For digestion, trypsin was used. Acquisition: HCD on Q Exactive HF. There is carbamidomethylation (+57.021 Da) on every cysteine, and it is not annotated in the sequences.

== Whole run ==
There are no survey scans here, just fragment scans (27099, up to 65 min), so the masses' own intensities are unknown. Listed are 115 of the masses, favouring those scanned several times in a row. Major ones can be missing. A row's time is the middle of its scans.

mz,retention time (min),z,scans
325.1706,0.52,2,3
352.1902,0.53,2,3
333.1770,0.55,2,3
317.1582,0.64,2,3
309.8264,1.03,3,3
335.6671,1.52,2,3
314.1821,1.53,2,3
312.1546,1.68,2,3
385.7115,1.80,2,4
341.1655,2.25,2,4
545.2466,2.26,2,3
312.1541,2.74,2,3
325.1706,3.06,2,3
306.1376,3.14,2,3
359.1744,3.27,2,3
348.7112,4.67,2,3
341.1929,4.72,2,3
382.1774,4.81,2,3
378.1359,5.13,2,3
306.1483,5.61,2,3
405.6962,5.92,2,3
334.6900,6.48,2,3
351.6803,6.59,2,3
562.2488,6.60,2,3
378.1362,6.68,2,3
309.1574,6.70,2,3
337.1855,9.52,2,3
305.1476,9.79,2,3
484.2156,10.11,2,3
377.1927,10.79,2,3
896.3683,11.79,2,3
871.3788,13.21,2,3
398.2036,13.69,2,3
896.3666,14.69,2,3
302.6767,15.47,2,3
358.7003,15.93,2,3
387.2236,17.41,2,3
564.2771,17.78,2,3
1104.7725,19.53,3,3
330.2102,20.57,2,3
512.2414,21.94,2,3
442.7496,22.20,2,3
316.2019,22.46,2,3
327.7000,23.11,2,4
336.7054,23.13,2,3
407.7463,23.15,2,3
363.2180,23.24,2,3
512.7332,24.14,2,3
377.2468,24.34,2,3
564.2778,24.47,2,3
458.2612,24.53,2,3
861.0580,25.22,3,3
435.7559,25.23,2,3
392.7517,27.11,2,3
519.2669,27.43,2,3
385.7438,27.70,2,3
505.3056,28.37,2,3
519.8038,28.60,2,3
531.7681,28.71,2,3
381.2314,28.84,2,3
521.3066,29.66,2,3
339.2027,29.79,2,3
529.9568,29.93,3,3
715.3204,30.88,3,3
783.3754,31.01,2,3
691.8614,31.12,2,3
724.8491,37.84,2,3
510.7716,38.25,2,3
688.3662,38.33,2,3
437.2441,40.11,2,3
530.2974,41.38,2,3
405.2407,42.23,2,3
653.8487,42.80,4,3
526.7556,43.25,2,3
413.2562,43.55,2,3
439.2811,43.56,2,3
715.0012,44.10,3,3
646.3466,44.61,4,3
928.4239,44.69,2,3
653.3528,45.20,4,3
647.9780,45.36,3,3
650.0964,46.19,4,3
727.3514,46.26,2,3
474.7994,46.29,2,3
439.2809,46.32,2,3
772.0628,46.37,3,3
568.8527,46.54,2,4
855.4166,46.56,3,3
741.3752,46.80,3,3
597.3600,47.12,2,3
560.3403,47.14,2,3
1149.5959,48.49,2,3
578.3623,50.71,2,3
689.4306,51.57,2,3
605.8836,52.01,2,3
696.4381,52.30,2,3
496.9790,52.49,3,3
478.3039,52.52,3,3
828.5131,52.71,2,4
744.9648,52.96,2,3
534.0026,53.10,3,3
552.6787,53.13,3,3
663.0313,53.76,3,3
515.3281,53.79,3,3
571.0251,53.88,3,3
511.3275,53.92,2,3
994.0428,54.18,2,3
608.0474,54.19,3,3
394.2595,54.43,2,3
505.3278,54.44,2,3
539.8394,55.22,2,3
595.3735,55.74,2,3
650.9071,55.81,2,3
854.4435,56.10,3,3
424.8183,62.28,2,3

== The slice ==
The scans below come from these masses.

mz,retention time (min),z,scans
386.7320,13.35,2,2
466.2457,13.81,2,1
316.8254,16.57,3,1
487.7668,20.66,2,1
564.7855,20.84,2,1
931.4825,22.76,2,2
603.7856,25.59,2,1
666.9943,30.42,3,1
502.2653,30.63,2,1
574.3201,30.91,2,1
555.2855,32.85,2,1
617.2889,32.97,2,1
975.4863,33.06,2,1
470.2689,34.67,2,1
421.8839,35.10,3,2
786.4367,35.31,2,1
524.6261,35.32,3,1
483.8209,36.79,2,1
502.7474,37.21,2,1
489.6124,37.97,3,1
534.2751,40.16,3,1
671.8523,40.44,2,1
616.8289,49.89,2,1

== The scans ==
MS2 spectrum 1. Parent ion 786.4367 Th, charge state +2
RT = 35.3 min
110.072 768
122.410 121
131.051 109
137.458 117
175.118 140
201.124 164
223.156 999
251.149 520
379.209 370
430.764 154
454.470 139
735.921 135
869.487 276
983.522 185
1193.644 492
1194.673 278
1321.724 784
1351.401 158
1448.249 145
Interpreted peaks: {"175.118": "y1", "869.487": "y8", "983.522": "y9", "1193.644": "y11", "1321.724": "y13", "251.149": "b2", "379.209": "b4", "223.156": "a2", "110.072": "immonium H"}
Possible identities:
1. HIGAPLNPIVNVGDR: probable

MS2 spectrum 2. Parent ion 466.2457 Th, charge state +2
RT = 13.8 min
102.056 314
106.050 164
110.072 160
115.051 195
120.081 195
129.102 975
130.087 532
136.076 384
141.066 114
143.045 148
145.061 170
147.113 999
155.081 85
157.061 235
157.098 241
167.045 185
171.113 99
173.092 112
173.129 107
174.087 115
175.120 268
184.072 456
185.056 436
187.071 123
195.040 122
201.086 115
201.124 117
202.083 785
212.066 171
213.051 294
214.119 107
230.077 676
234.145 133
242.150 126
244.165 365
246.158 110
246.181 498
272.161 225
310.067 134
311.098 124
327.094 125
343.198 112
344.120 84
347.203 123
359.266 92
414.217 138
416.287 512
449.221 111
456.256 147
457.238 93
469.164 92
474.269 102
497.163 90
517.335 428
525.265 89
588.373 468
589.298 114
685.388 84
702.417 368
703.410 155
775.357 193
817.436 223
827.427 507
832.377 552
Interpreted peaks: {"147.113": "y1", "246.181": "y2", "359.266": "y3", "416.287": "y4", "517.335": "y5", "588.373": "y6", "702.417": "y7", "817.436": "y8", "230.077": "b2", "344.120": "b3", "129.102": "y1-H2O", "130.087": "y1-NH3", "685.388": "y7-NH3", "343.198": "y7-NH3^2", "212.066": "b2-H2O", "213.051": "b2-NH3", "327.094": "b3-NH3", "202.083": "a2", "457.238": "p-H2O^2", "155.081": "int. AT-H2O", "171.113": "int. GL", "173.092": "int. AT", "272.161": "int. TGL"}
Possible identities:
1. NDNATGLVK: confident

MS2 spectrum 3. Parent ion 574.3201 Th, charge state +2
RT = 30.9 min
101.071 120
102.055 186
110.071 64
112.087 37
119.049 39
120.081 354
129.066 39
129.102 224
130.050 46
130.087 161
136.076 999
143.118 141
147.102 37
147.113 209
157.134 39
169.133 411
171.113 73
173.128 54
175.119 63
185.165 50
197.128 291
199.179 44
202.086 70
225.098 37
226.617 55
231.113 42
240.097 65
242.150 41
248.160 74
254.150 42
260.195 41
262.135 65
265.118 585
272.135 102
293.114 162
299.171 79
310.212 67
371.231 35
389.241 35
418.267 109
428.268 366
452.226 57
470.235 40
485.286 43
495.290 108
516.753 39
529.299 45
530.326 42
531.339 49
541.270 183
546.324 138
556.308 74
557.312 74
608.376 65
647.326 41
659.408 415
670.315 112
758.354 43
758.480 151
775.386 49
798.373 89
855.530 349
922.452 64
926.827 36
Interpreted peaks: {"147.113": "y1", "248.160": "y2", "418.267": "y4", "546.324": "y5", "659.408": "y6", "758.480": "y7", "855.530": "y8", "428.268": "y8^2", "293.114": "b2", "129.102": "y1-H2O", "130.087": "y1-NH3", "529.299": "y5-NH3", "371.231": "y7-NH3^2", "265.118": "a2", "143.118": "int. GI-CO", "169.133": "int. PV-CO", "171.113": "int. GI", "197.128": "int. PV", "242.150": "int. IQ", "299.171": "int. IQG", "310.212": "int. PVI", "495.290": "int. PVIQG", "608.376": "int. PVIQGI", "101.071": "immonium Q", "102.055": "immonium E", "136.076": "immonium Y"}
Possible identities:
1. YEPVIQGITK: confident

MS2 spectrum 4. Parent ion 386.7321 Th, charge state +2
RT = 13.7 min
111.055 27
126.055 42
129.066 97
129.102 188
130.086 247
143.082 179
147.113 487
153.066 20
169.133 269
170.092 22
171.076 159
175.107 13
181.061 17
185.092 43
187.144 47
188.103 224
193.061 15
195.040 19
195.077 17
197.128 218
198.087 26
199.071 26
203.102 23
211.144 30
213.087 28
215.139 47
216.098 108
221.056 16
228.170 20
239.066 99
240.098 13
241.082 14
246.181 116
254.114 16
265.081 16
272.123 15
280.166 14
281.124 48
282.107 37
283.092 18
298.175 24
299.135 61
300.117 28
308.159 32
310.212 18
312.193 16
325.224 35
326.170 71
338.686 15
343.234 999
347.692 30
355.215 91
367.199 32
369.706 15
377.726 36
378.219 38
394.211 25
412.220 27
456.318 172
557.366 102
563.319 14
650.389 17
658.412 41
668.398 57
Interpreted peaks: {"147.113": "y1", "246.181": "y2", "343.234": "y3", "456.318": "y4", "557.366": "y5", "658.412": "y6", "216.098": "b2", "129.102": "y1-H2O", "130.086": "y1-NH3", "228.170": "y2-H2O", "325.224": "y3-H2O", "198.087": "b2-H2O", "199.071": "b2-NH3", "299.135": "b3-H2O", "300.117": "b3-NH3", "412.220": "b4-H2O", "188.103": "a2", "377.726": "p-H2O^2", "378.219": "p-NH3^2", "169.133": "int. PV-CO", "175.107": "int. TT-CO", "185.092": "int. TT-H2O", "187.144": "int. TI-CO", "197.128": "int. PV", "203.102": "int. TT", "211.144": "int. IP", "215.139": "int. TI", "310.212": "int. IPV", "312.193": "int. TIP"}
Possible identities:
1. NTTIPVK: confident

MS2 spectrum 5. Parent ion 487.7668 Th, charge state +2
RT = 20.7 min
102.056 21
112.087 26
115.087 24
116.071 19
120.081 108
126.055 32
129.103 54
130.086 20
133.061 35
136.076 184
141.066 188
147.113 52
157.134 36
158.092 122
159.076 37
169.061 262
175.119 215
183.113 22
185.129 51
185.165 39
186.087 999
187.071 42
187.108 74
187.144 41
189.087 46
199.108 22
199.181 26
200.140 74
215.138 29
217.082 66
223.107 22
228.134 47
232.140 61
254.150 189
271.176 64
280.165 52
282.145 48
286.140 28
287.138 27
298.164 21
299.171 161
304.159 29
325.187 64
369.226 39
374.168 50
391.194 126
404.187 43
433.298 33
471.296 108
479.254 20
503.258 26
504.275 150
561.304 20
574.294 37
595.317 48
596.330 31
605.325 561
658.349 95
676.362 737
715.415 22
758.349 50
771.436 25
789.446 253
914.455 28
Interpreted peaks: {"175.119": "y1", "304.159": "y2", "391.194": "y3", "504.275": "y4", "605.325": "y5", "676.362": "y6", "789.446": "y7", "186.087": "b2", "299.171": "b3", "287.138": "y2-NH3", "374.168": "y3-NH3", "658.349": "y6-H2O", "771.436": "y7-H2O", "169.061": "b2-NH3", "282.145": "b3-NH3", "158.092": "a2", "271.176": "a3", "479.254": "p-NH3^2", "157.134": "int. IA-CO", "185.129": "int. IA", "187.144": "int. TL-CO", "189.087": "int. SE-CO", "200.140": "int. NI-CO", "215.138": "int. TL", "217.082": "int. SE", "228.134": "int. NI", "102.056": "immonium E", "112.087": "immonium R-NH3"}
Possible identities:
1. ANIATLSER: confident

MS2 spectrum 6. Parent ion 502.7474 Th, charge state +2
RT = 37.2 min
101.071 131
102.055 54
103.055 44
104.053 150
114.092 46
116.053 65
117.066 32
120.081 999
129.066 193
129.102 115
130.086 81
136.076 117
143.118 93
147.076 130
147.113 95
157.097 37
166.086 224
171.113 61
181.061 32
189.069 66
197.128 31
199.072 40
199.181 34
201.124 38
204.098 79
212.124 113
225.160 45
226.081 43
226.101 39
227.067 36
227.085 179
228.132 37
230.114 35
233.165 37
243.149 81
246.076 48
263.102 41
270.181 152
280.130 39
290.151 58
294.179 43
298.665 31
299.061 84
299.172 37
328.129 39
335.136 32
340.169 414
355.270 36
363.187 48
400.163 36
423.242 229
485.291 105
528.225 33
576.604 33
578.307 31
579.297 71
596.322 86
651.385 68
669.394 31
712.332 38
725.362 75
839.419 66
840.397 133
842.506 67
Interpreted peaks: -
Possible identities: no peptide assigned

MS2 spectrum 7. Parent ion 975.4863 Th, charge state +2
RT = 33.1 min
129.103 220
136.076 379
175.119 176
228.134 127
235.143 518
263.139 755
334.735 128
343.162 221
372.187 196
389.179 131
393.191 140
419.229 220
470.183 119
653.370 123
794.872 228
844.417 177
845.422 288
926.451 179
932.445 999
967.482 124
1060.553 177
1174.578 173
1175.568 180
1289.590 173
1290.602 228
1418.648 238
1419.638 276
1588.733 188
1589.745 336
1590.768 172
Interpreted peaks: {"175.119": "y1", "393.191": "y3", "932.445": "y8", "1060.553": "y9", "1174.578": "y10", "1289.590": "y11", "1418.648": "y12", "1588.733": "y14", "794.872": "y14^2", "844.417": "y15^2", "263.139": "b2", "419.229": "b4", "235.143": "a2", "136.076": "immonium Y", "1290.602": "y11 13C", "1589.745": "y14 13C"}
Possible identities:
1. VYVGIEDNKPEAIESMR: confident

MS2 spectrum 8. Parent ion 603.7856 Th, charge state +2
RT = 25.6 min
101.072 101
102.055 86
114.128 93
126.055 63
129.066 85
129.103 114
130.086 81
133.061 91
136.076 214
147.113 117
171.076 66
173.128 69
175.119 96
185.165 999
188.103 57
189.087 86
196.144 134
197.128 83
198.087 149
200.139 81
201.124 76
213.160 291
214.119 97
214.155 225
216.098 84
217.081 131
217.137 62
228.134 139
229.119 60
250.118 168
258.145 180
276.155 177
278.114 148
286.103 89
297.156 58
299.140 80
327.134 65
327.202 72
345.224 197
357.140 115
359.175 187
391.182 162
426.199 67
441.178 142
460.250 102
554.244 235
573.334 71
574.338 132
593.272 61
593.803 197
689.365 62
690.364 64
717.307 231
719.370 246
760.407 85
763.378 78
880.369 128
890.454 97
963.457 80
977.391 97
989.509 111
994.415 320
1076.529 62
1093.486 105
Interpreted peaks: {"147.113": "y1", "276.155": "y2", "391.182": "y3", "554.244": "y4", "717.307": "y5", "880.369": "y6", "994.415": "y7", "1093.486": "y8", "213.160": "b2", "327.202": "b3", "129.103": "y1-H2O", "130.086": "y1-NH3", "258.145": "y2-H2O", "977.391": "y7-NH3", "185.165": "a2", "214.119": "int. VN", "250.118": "int. NY-CO", "278.114": "int. NY", "299.140": "int. YY-CO", "327.134": "int. YY", "441.178": "int. NYY", "102.055": "immonium E", "136.076": "immonium Y"}
Possible identities:
1. IVNYYYDEK: confident

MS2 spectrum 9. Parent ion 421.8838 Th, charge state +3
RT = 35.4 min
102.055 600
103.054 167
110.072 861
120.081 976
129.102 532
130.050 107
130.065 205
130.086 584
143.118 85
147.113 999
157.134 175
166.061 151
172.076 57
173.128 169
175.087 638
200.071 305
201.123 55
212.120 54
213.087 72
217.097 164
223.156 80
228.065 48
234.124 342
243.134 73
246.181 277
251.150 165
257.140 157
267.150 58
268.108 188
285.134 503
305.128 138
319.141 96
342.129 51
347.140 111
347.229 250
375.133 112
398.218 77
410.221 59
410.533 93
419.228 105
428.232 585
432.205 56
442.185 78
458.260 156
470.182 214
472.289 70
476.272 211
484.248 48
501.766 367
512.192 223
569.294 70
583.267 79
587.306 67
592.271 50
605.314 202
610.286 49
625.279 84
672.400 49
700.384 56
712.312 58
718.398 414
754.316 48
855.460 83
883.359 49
Interpreted peaks: {"147.113": "y1", "246.181": "y2", "347.229": "y3", "476.272": "y4", "605.314": "y5", "718.398": "y6", "855.460": "y7", "428.232": "y7^2", "501.766": "y8^2", "129.102": "y1-H2O", "130.086": "y1-NH3", "458.260": "y4-H2O", "587.306": "y5-H2O", "700.384": "y6-H2O", "419.228": "y7-H2O^2", "234.124": "a2", "173.128": "int. TV-CO", "201.123": "int. TV", "223.156": "int. HL-CO", "243.134": "int. LE", "251.150": "int. HL", "257.140": "int. FH-CO", "285.134": "int. FH", "398.218": "int. FHL", "432.205": "int. FFH", "102.055": "immonium E", "110.072": "immonium H", "120.081": "immonium F"}
Possible identities:
1. NFFHLEETVK: confident

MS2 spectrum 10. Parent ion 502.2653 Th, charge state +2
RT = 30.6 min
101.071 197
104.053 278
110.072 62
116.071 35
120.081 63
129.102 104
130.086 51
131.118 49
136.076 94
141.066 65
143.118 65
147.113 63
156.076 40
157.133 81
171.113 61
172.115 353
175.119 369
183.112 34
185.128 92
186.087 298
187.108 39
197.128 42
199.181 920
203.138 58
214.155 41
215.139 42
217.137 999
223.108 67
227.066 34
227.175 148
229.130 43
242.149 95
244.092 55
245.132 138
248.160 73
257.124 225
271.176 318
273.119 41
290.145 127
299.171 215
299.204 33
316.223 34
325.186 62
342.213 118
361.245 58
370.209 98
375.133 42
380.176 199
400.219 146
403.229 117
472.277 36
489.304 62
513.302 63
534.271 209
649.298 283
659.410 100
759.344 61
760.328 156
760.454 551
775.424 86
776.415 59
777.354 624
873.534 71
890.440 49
Interpreted peaks: {"175.119": "y1", "290.145": "y2", "403.229": "y3", "534.271": "y4", "649.298": "y5", "777.354": "y6", "890.440": "y7", "227.175": "b2", "273.119": "y2-NH3", "759.344": "y6-H2O", "760.328": "y6-NH3", "380.176": "y6-H2O^2", "199.181": "a2", "375.133": "int. QDM", "101.071": "immonium Q", "104.053": "immonium M"}
Possible identities:
1. LIQDMIDR: confident

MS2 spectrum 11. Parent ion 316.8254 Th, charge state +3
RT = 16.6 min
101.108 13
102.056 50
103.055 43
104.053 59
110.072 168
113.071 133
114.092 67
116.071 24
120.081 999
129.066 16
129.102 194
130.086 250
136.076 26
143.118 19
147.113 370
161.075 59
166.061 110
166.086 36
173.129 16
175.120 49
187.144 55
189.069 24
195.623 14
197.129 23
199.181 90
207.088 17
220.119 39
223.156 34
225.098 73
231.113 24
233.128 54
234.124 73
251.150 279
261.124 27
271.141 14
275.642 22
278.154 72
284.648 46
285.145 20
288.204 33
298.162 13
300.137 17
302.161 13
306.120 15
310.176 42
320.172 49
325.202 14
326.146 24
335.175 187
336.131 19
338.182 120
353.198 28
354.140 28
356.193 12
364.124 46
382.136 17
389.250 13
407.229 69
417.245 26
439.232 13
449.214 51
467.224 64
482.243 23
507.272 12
Interpreted peaks: {"147.113": "y1", "278.154": "y2", "335.175": "y3", "482.243": "y4", "251.150": "b2", "338.182": "b3", "467.224": "b4", "129.102": "y1-H2O", "130.086": "y1-NH3", "261.124": "y2-NH3", "320.172": "b3-H2O", "449.214": "b4-H2O", "223.156": "a2", "439.232": "a4", "161.075": "int. GM-CO", "189.069": "int. GM", "207.088": "int. HS-H2O", "225.098": "int. HS", "336.131": "int. HSE-H2O", "354.140": "int. HSE", "101.108": "immonium K", "102.056": "immonium E", "104.053": "immonium M", "110.072": "immonium H", "120.081": "immonium F"}
Possible identities:
1. IHSEFGMK: confident

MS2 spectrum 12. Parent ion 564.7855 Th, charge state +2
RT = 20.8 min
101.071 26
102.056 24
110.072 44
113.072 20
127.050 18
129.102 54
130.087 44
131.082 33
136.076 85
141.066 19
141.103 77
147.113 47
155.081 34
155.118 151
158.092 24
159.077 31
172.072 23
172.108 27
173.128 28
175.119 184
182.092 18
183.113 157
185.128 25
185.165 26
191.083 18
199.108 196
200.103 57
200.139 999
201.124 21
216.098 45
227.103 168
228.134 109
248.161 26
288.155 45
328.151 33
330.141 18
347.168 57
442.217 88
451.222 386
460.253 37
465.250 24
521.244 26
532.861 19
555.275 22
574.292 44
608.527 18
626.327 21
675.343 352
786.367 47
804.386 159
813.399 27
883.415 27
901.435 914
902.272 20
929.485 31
Interpreted peaks: {"175.119": "y1", "347.168": "y3", "460.253": "y4", "574.292": "y5", "675.343": "y6", "804.386": "y7", "901.435": "y8", "451.222": "y8^2", "228.134": "b2", "555.275": "b5", "158.092": "y1-NH3", "330.141": "y3-NH3", "786.367": "y7-H2O", "883.415": "y8-H2O", "442.217": "y8-H2O^2", "200.139": "a2", "199.108": "int. PE-CO", "216.098": "int. TN", "227.103": "int. PE", "328.151": "int. PET", "102.056": "immonium E"}
Possible identities:
1. NIPETNIGDR: confident

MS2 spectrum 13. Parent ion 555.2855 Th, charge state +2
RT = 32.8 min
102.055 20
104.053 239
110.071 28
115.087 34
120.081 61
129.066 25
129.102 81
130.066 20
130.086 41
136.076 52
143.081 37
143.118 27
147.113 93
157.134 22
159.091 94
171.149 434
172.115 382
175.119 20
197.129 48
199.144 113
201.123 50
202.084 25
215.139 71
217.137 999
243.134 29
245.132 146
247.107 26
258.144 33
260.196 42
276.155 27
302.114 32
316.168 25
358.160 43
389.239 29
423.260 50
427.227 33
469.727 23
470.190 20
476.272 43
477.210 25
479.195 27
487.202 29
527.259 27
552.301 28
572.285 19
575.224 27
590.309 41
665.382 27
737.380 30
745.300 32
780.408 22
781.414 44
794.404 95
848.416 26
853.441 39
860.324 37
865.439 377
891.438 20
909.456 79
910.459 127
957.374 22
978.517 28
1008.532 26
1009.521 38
Interpreted peaks: {"147.113": "y1", "276.155": "y2", "389.239": "y3", "476.272": "y4", "590.309": "y5", "737.380": "y6", "794.404": "y7", "865.439": "y8", "978.517": "y9", "245.132": "b2", "316.168": "b3", "129.102": "y1-H2O", "130.086": "y1-NH3", "258.144": "y2-H2O", "848.416": "y8-NH3", "217.137": "a2", "129.066": "int. AG", "201.123": "int. SI", "202.084": "int. NS", "215.139": "int. IE-CO", "243.134": "int. IE", "102.055": "immonium E", "104.053": "immonium M", "120.081": "immonium F"}
Possible identities:
1. MIAGFNSIEK: confident

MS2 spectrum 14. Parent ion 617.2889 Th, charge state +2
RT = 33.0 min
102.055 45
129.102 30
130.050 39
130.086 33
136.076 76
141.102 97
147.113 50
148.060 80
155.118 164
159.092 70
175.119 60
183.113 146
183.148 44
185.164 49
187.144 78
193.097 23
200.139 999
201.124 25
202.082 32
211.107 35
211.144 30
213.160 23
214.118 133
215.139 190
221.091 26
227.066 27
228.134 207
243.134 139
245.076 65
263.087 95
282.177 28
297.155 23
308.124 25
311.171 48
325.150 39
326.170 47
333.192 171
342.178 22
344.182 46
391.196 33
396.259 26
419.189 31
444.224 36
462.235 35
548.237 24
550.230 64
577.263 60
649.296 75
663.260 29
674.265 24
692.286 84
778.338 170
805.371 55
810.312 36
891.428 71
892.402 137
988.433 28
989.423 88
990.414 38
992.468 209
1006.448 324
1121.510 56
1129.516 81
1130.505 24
Interpreted peaks: {"147.113": "y1", "333.192": "y2", "462.235": "y3", "577.263": "y4", "692.286": "y5", "805.371": "y6", "892.402": "y7", "1006.448": "y8", "228.134": "b2", "342.178": "b3", "129.102": "y1-H2O", "130.086": "y1-NH3", "444.224": "y3-H2O", "988.433": "y8-H2O", "989.423": "y8-NH3", "211.107": "b2-NH3", "325.150": "b3-NH3", "200.139": "a2", "183.113": "int. SL-H2O", "201.124": "int. SL", "202.082": "int. NS", "227.066": "int. DE-H2O", "245.076": "int. DE", "102.055": "immonium E", "159.092": "immonium W"}
Possible identities:
1. NINSLDDEWK: confident

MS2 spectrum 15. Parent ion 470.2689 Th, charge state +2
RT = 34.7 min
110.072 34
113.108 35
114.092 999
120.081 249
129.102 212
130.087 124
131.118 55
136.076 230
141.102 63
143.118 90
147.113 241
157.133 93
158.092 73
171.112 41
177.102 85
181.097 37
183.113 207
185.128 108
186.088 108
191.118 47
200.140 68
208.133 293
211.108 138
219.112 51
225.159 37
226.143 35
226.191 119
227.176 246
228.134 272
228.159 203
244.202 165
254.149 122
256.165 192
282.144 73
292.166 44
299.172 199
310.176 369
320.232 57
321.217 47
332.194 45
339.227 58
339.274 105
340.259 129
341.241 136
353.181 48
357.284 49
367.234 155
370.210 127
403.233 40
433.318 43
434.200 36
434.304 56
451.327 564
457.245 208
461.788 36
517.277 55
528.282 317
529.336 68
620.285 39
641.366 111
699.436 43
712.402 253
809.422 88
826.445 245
Interpreted peaks: {"147.113": "y1", "310.176": "y2", "457.245": "y3", "528.282": "y4", "641.366": "y5", "712.402": "y6", "826.445": "y7", "228.134": "b2", "299.172": "b3", "129.102": "y1-H2O", "130.087": "y1-NH3", "292.166": "y2-H2O", "809.422": "y7-NH3", "211.108": "b2-NH3", "282.144": "b3-NH3", "200.140": "a2", "256.165": "int. AIA", "370.210": "int. NAIA", "403.233": "int. AIAF", "120.081": "immonium F", "136.076": "immonium Y"}
Possible identities:
1. INAIAFYK: confident

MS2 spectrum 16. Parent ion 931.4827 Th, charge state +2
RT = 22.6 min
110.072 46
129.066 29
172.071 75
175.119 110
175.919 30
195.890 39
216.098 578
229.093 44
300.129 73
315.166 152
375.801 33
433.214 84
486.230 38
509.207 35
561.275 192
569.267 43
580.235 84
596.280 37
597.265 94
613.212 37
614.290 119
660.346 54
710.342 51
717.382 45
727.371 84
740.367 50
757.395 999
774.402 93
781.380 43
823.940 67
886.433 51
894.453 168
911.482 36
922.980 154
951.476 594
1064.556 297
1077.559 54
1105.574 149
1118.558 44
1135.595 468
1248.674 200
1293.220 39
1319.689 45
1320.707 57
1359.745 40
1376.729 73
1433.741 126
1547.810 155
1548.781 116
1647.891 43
Interpreted peaks: {"175.119": "y1", "433.214": "y4", "561.275": "y6", "660.346": "y7", "757.395": "y8", "894.453": "y9", "951.476": "y10", "1064.556": "y11", "1135.595": "y12", "1248.674": "y13", "1376.729": "y15", "717.382": "y16^2", "1547.810": "y17", "774.402": "y17^2", "823.940": "y18^2", "216.098": "b2", "315.166": "b3", "486.230": "b5", "614.290": "b7", "727.371": "b8", "911.482": "b10", "1105.574": "b12", "740.367": "y8-NH3", "1118.558": "y12-NH3", "596.280": "b7-H2O", "597.265": "b7-NH3", "710.342": "b8-NH3", "781.380": "b9-NH3", "922.980": "p-NH3^2", "129.066": "int. GA", "172.071": "int. NG", "229.093": "int. NGG", "300.129": "int. NGGA", "110.072": "immonium H"}
Possible identities:
1. TNVNGGAIALGHPVGASGNR: confident

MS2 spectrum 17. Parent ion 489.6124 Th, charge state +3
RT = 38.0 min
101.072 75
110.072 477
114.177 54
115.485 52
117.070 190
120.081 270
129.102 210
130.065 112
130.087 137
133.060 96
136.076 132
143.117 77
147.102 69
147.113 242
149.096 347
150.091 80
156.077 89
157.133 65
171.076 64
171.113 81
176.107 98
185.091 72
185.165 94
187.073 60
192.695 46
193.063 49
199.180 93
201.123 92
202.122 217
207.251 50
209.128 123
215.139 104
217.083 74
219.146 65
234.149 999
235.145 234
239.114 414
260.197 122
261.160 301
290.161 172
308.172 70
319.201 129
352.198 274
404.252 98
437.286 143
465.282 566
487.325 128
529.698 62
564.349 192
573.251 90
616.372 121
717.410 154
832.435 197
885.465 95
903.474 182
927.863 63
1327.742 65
Interpreted peaks: {"147.113": "y1", "260.197": "y2", "487.325": "y4", "616.372": "y5", "717.410": "y6", "832.435": "y7", "903.474": "y8", "239.114": "b2", "352.198": "b3", "465.282": "b4", "564.349": "b5", "129.102": "y1-H2O", "130.087": "y1-NH3", "885.465": "y8-H2O", "437.286": "a4", "110.072": "immonium H"}
Possible identities:
1. HTLIVADTENLLK: confident

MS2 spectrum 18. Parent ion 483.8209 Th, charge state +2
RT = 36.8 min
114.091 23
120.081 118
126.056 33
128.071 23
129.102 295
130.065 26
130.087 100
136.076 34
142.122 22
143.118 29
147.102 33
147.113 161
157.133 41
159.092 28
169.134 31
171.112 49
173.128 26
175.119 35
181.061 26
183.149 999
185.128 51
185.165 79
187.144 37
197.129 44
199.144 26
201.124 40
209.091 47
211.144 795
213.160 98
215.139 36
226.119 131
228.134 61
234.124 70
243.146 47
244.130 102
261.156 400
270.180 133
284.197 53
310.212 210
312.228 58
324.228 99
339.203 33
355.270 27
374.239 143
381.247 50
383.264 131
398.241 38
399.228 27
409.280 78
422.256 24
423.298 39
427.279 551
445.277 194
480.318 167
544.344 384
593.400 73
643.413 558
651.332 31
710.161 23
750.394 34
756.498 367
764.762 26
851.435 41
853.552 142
Interpreted peaks: {"147.113": "y1", "261.156": "y2", "374.239": "y3", "445.277": "y4", "544.344": "y5", "643.413": "y6", "756.498": "y7", "853.552": "y8", "427.279": "y8^2", "211.144": "b2", "324.228": "b3", "423.298": "b4", "593.400": "b6", "129.102": "y1-H2O", "130.087": "y1-NH3", "243.146": "y2-H2O", "244.130": "y2-NH3", "183.149": "a2", "143.118": "int. VA-CO", "157.133": "int. AI-CO", "171.112": "int. VA", "185.128": "int. AI", "185.165": "int. LV-CO", "199.144": "int. VV", "213.160": "int. LV", "228.134": "int. IN", "270.180": "int. VVA", "284.197": "int. VAI", "310.212": "int. PLV", "312.228": "int. LVV", "383.264": "int. LVVA", "398.241": "int. VAIN", "409.280": "int. PLVV", "480.318": "int. PLVVA"}
Possible identities:
1. LPLVVAINK: confident

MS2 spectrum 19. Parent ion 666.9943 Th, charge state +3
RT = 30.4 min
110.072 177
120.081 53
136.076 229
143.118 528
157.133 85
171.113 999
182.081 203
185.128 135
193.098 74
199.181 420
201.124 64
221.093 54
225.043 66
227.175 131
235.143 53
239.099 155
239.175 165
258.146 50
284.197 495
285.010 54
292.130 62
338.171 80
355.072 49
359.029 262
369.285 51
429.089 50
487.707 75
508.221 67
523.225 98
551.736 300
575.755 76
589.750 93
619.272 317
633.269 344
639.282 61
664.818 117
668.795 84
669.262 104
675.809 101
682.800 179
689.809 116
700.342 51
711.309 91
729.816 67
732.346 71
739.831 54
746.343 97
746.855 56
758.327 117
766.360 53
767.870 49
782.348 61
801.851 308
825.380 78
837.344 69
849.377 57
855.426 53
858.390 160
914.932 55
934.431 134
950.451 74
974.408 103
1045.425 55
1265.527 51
Interpreted peaks: {"182.081": "y1", "239.099": "y2", "338.171": "y3", "766.360": "y7", "934.431": "y9", "729.816": "y15^2", "758.327": "y16^2", "801.851": "y17^2", "858.390": "y18^2", "914.932": "y19^2", "950.451": "y20^2", "171.113": "b2", "284.197": "b3", "221.093": "y2-H2O", "849.377": "y18-H2O^2", "143.118": "a2", "157.133": "int. AL-CO", "185.128": "int. AL", "199.181": "int. LI-CO", "201.124": "int. IS", "227.175": "int. LI", "258.146": "int. ISG", "292.130": "int. AGY", "110.072": "immonium H", "136.076": "immonium Y"}
Possible identities:
1. VALISGGGSGHEPAHAGYVGY: confident

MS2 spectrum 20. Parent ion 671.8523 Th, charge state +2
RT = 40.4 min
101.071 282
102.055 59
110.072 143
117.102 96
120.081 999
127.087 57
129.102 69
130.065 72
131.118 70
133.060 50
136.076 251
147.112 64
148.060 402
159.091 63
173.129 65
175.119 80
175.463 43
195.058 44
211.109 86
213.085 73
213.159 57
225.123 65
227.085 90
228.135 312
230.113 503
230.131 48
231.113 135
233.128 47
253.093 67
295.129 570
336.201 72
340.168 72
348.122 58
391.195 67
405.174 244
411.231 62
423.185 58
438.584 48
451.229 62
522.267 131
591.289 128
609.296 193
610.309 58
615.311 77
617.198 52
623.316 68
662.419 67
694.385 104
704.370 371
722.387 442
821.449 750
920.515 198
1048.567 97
Interpreted peaks: {"148.060": "y1", "295.129": "y2", "423.185": "y3", "336.201": "b3", "451.229": "b4", "522.267": "b5", "609.296": "b6", "722.387": "b7", "821.449": "b8", "411.231": "b8^2", "920.515": "b9", "1048.567": "b10", "405.174": "y3-H2O", "591.289": "b6-H2O", "704.370": "b7-H2O", "694.385": "a7", "213.159": "int. LV", "228.135": "int. VQ", "253.093": "int. HD", "101.071": "immonium Q", "102.055": "immonium E", "110.072": "immonium H", "120.081": "immonium F"}
Possible identities:
1. VVHDASLVVQFE: confident

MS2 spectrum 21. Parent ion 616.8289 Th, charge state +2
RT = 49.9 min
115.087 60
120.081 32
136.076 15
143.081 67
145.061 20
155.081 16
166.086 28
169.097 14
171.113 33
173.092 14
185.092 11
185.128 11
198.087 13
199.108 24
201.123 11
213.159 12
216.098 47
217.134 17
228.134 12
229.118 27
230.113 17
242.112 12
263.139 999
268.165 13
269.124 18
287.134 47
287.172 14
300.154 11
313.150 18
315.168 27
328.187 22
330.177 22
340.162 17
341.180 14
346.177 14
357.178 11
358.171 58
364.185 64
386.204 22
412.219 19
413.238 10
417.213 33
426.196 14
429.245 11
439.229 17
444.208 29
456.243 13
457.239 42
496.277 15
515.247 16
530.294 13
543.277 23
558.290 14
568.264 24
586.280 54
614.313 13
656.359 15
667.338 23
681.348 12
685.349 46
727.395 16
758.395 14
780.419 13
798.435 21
Interpreted peaks: {"166.086": "y1", "263.139": "y2", "364.185": "y3", "143.081": "b2", "230.113": "b3", "287.134": "b4", "358.171": "b5", "457.239": "b6", "586.280": "b7", "685.349": "b8", "798.435": "b9", "346.177": "y3-H2O", "417.213": "y4-H2O", "530.294": "y5-H2O", "269.124": "b4-H2O", "340.162": "b5-H2O", "439.229": "b6-H2O", "667.338": "b8-H2O", "780.419": "b9-H2O", "115.087": "a2", "330.177": "a5", "429.245": "a6", "558.290": "a7", "145.061": "int. SG", "155.081": "int. AT-H2O", "171.113": "int. AV", "173.092": "int. AT", "185.128": "int. LA", "198.087": "int. ASG-H2O", "199.108": "int. TP", "201.123": "int. VE-CO", "213.159": "int. VL", "216.098": "int. ASG", "228.134": "int. GAV", "229.118": "int. VE", "300.154": "int. AVE", "315.168": "int. SGAV", "328.187": "int. VEV", "357.178": "int. GAVE", "413.238": "int. EVLA", "120.081": "immonium F"}
Possible identities:
1. AASGAVEVLATPF: confident

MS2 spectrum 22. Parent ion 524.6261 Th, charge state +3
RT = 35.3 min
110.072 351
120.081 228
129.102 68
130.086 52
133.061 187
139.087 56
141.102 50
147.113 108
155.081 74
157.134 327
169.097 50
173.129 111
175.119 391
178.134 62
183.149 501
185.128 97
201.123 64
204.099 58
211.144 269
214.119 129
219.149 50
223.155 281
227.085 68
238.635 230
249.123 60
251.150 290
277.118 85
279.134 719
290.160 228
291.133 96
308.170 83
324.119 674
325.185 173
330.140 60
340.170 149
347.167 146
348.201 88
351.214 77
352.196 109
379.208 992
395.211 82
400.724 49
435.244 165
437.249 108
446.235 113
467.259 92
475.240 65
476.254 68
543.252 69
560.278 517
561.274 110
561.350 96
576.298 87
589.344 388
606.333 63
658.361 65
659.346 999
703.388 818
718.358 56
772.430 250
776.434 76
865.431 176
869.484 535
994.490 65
Same neutral mass as scan 1, at another charge and at about the same time. Shared peaks include that scan's b2, b4, y1 and y8.
Interpreted peaks: {"175.119": "y1", "347.167": "y3", "446.235": "y4", "560.278": "y5", "659.346": "y6", "772.430": "y7", "869.484": "y8", "435.244": "y8^2", "251.150": "b2", "308.170": "b3", "379.208": "b4", "238.635": "b5^2", "589.344": "b6", "703.388": "b7", "352.196": "b7^2", "400.724": "b8^2", "330.140": "y3-NH3", "543.252": "y5-NH3", "290.160": "b3-H2O", "223.155": "a2", "351.214": "a4", "561.350": "a6", "141.102": "int. AP-CO", "169.097": "int. AP", "183.149": "int. PL-CO", "211.144": "int. PL", "214.119": "int. VN", "325.185": "int. PLN", "110.072": "immonium H"}
Possible identities:
1. HIGAPLNPIVNVGDR: confident

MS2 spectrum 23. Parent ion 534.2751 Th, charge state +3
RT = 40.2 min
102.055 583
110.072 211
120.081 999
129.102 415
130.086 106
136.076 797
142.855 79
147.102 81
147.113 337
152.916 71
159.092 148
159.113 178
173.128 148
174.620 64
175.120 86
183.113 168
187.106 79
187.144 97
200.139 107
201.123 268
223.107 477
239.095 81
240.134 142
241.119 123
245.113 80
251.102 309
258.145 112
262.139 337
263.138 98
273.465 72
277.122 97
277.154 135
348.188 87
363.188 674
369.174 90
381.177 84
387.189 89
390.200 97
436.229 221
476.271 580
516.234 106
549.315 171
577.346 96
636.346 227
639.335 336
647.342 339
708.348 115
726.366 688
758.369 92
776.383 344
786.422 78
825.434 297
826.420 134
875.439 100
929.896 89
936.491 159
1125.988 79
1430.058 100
Interpreted peaks: {"147.113": "y1", "262.139": "y2", "363.188": "y3", "476.271": "y4", "639.335": "y5", "726.366": "y6", "825.434": "y7", "258.145": "b2", "387.189": "b3", "647.342": "b5", "776.383": "b6", "129.102": "y1-H2O", "130.086": "y1-NH3", "245.113": "y2-NH3", "240.134": "b2-H2O", "241.119": "b2-NH3", "369.174": "b3-H2O", "758.369": "b6-H2O", "159.113": "int. VS-CO", "187.106": "int. VS", "223.107": "int. SY-CO", "251.102": "int. SY", "277.154": "int. YL", "390.200": "int. EFL", "102.055": "immonium E", "120.081": "immonium F", "136.076": "immonium Y"}
Possible identities:
1. KEEFLEVSYLTDK: confident

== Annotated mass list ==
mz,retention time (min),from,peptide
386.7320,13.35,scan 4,NTTIPVK
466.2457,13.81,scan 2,NDNATGLVK
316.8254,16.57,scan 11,IHSEFGMK
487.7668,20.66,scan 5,ANIATLSER
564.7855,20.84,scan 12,NIPETNIGDR
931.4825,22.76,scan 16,TNVNGGAIALGHPVGASGNR
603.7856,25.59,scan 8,IVNYYYDEK
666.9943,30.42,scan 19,VALISGGGSGHEPAHAGYVGY
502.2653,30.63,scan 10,LIQDMIDR
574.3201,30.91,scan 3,YEPVIQGITK
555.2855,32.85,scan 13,MIAGFNSIEK
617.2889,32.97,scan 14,NINSLDDEWK
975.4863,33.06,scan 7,VYVGIEDNKPEAIESMR
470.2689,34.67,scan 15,INAIAFYK
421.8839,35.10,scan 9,NFFHLEETVK
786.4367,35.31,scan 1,HIGAPLNPIVNVGDR
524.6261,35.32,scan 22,HIGAPLNPIVNVGDR
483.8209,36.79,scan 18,LPLVVAINK
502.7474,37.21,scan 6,unlabelled
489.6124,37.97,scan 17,HTLIVADTENLLK
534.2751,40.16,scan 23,KEEFLEVSYLTDK
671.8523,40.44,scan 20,VVHDASLVVQFE
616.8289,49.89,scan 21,AASGAVEVLATPF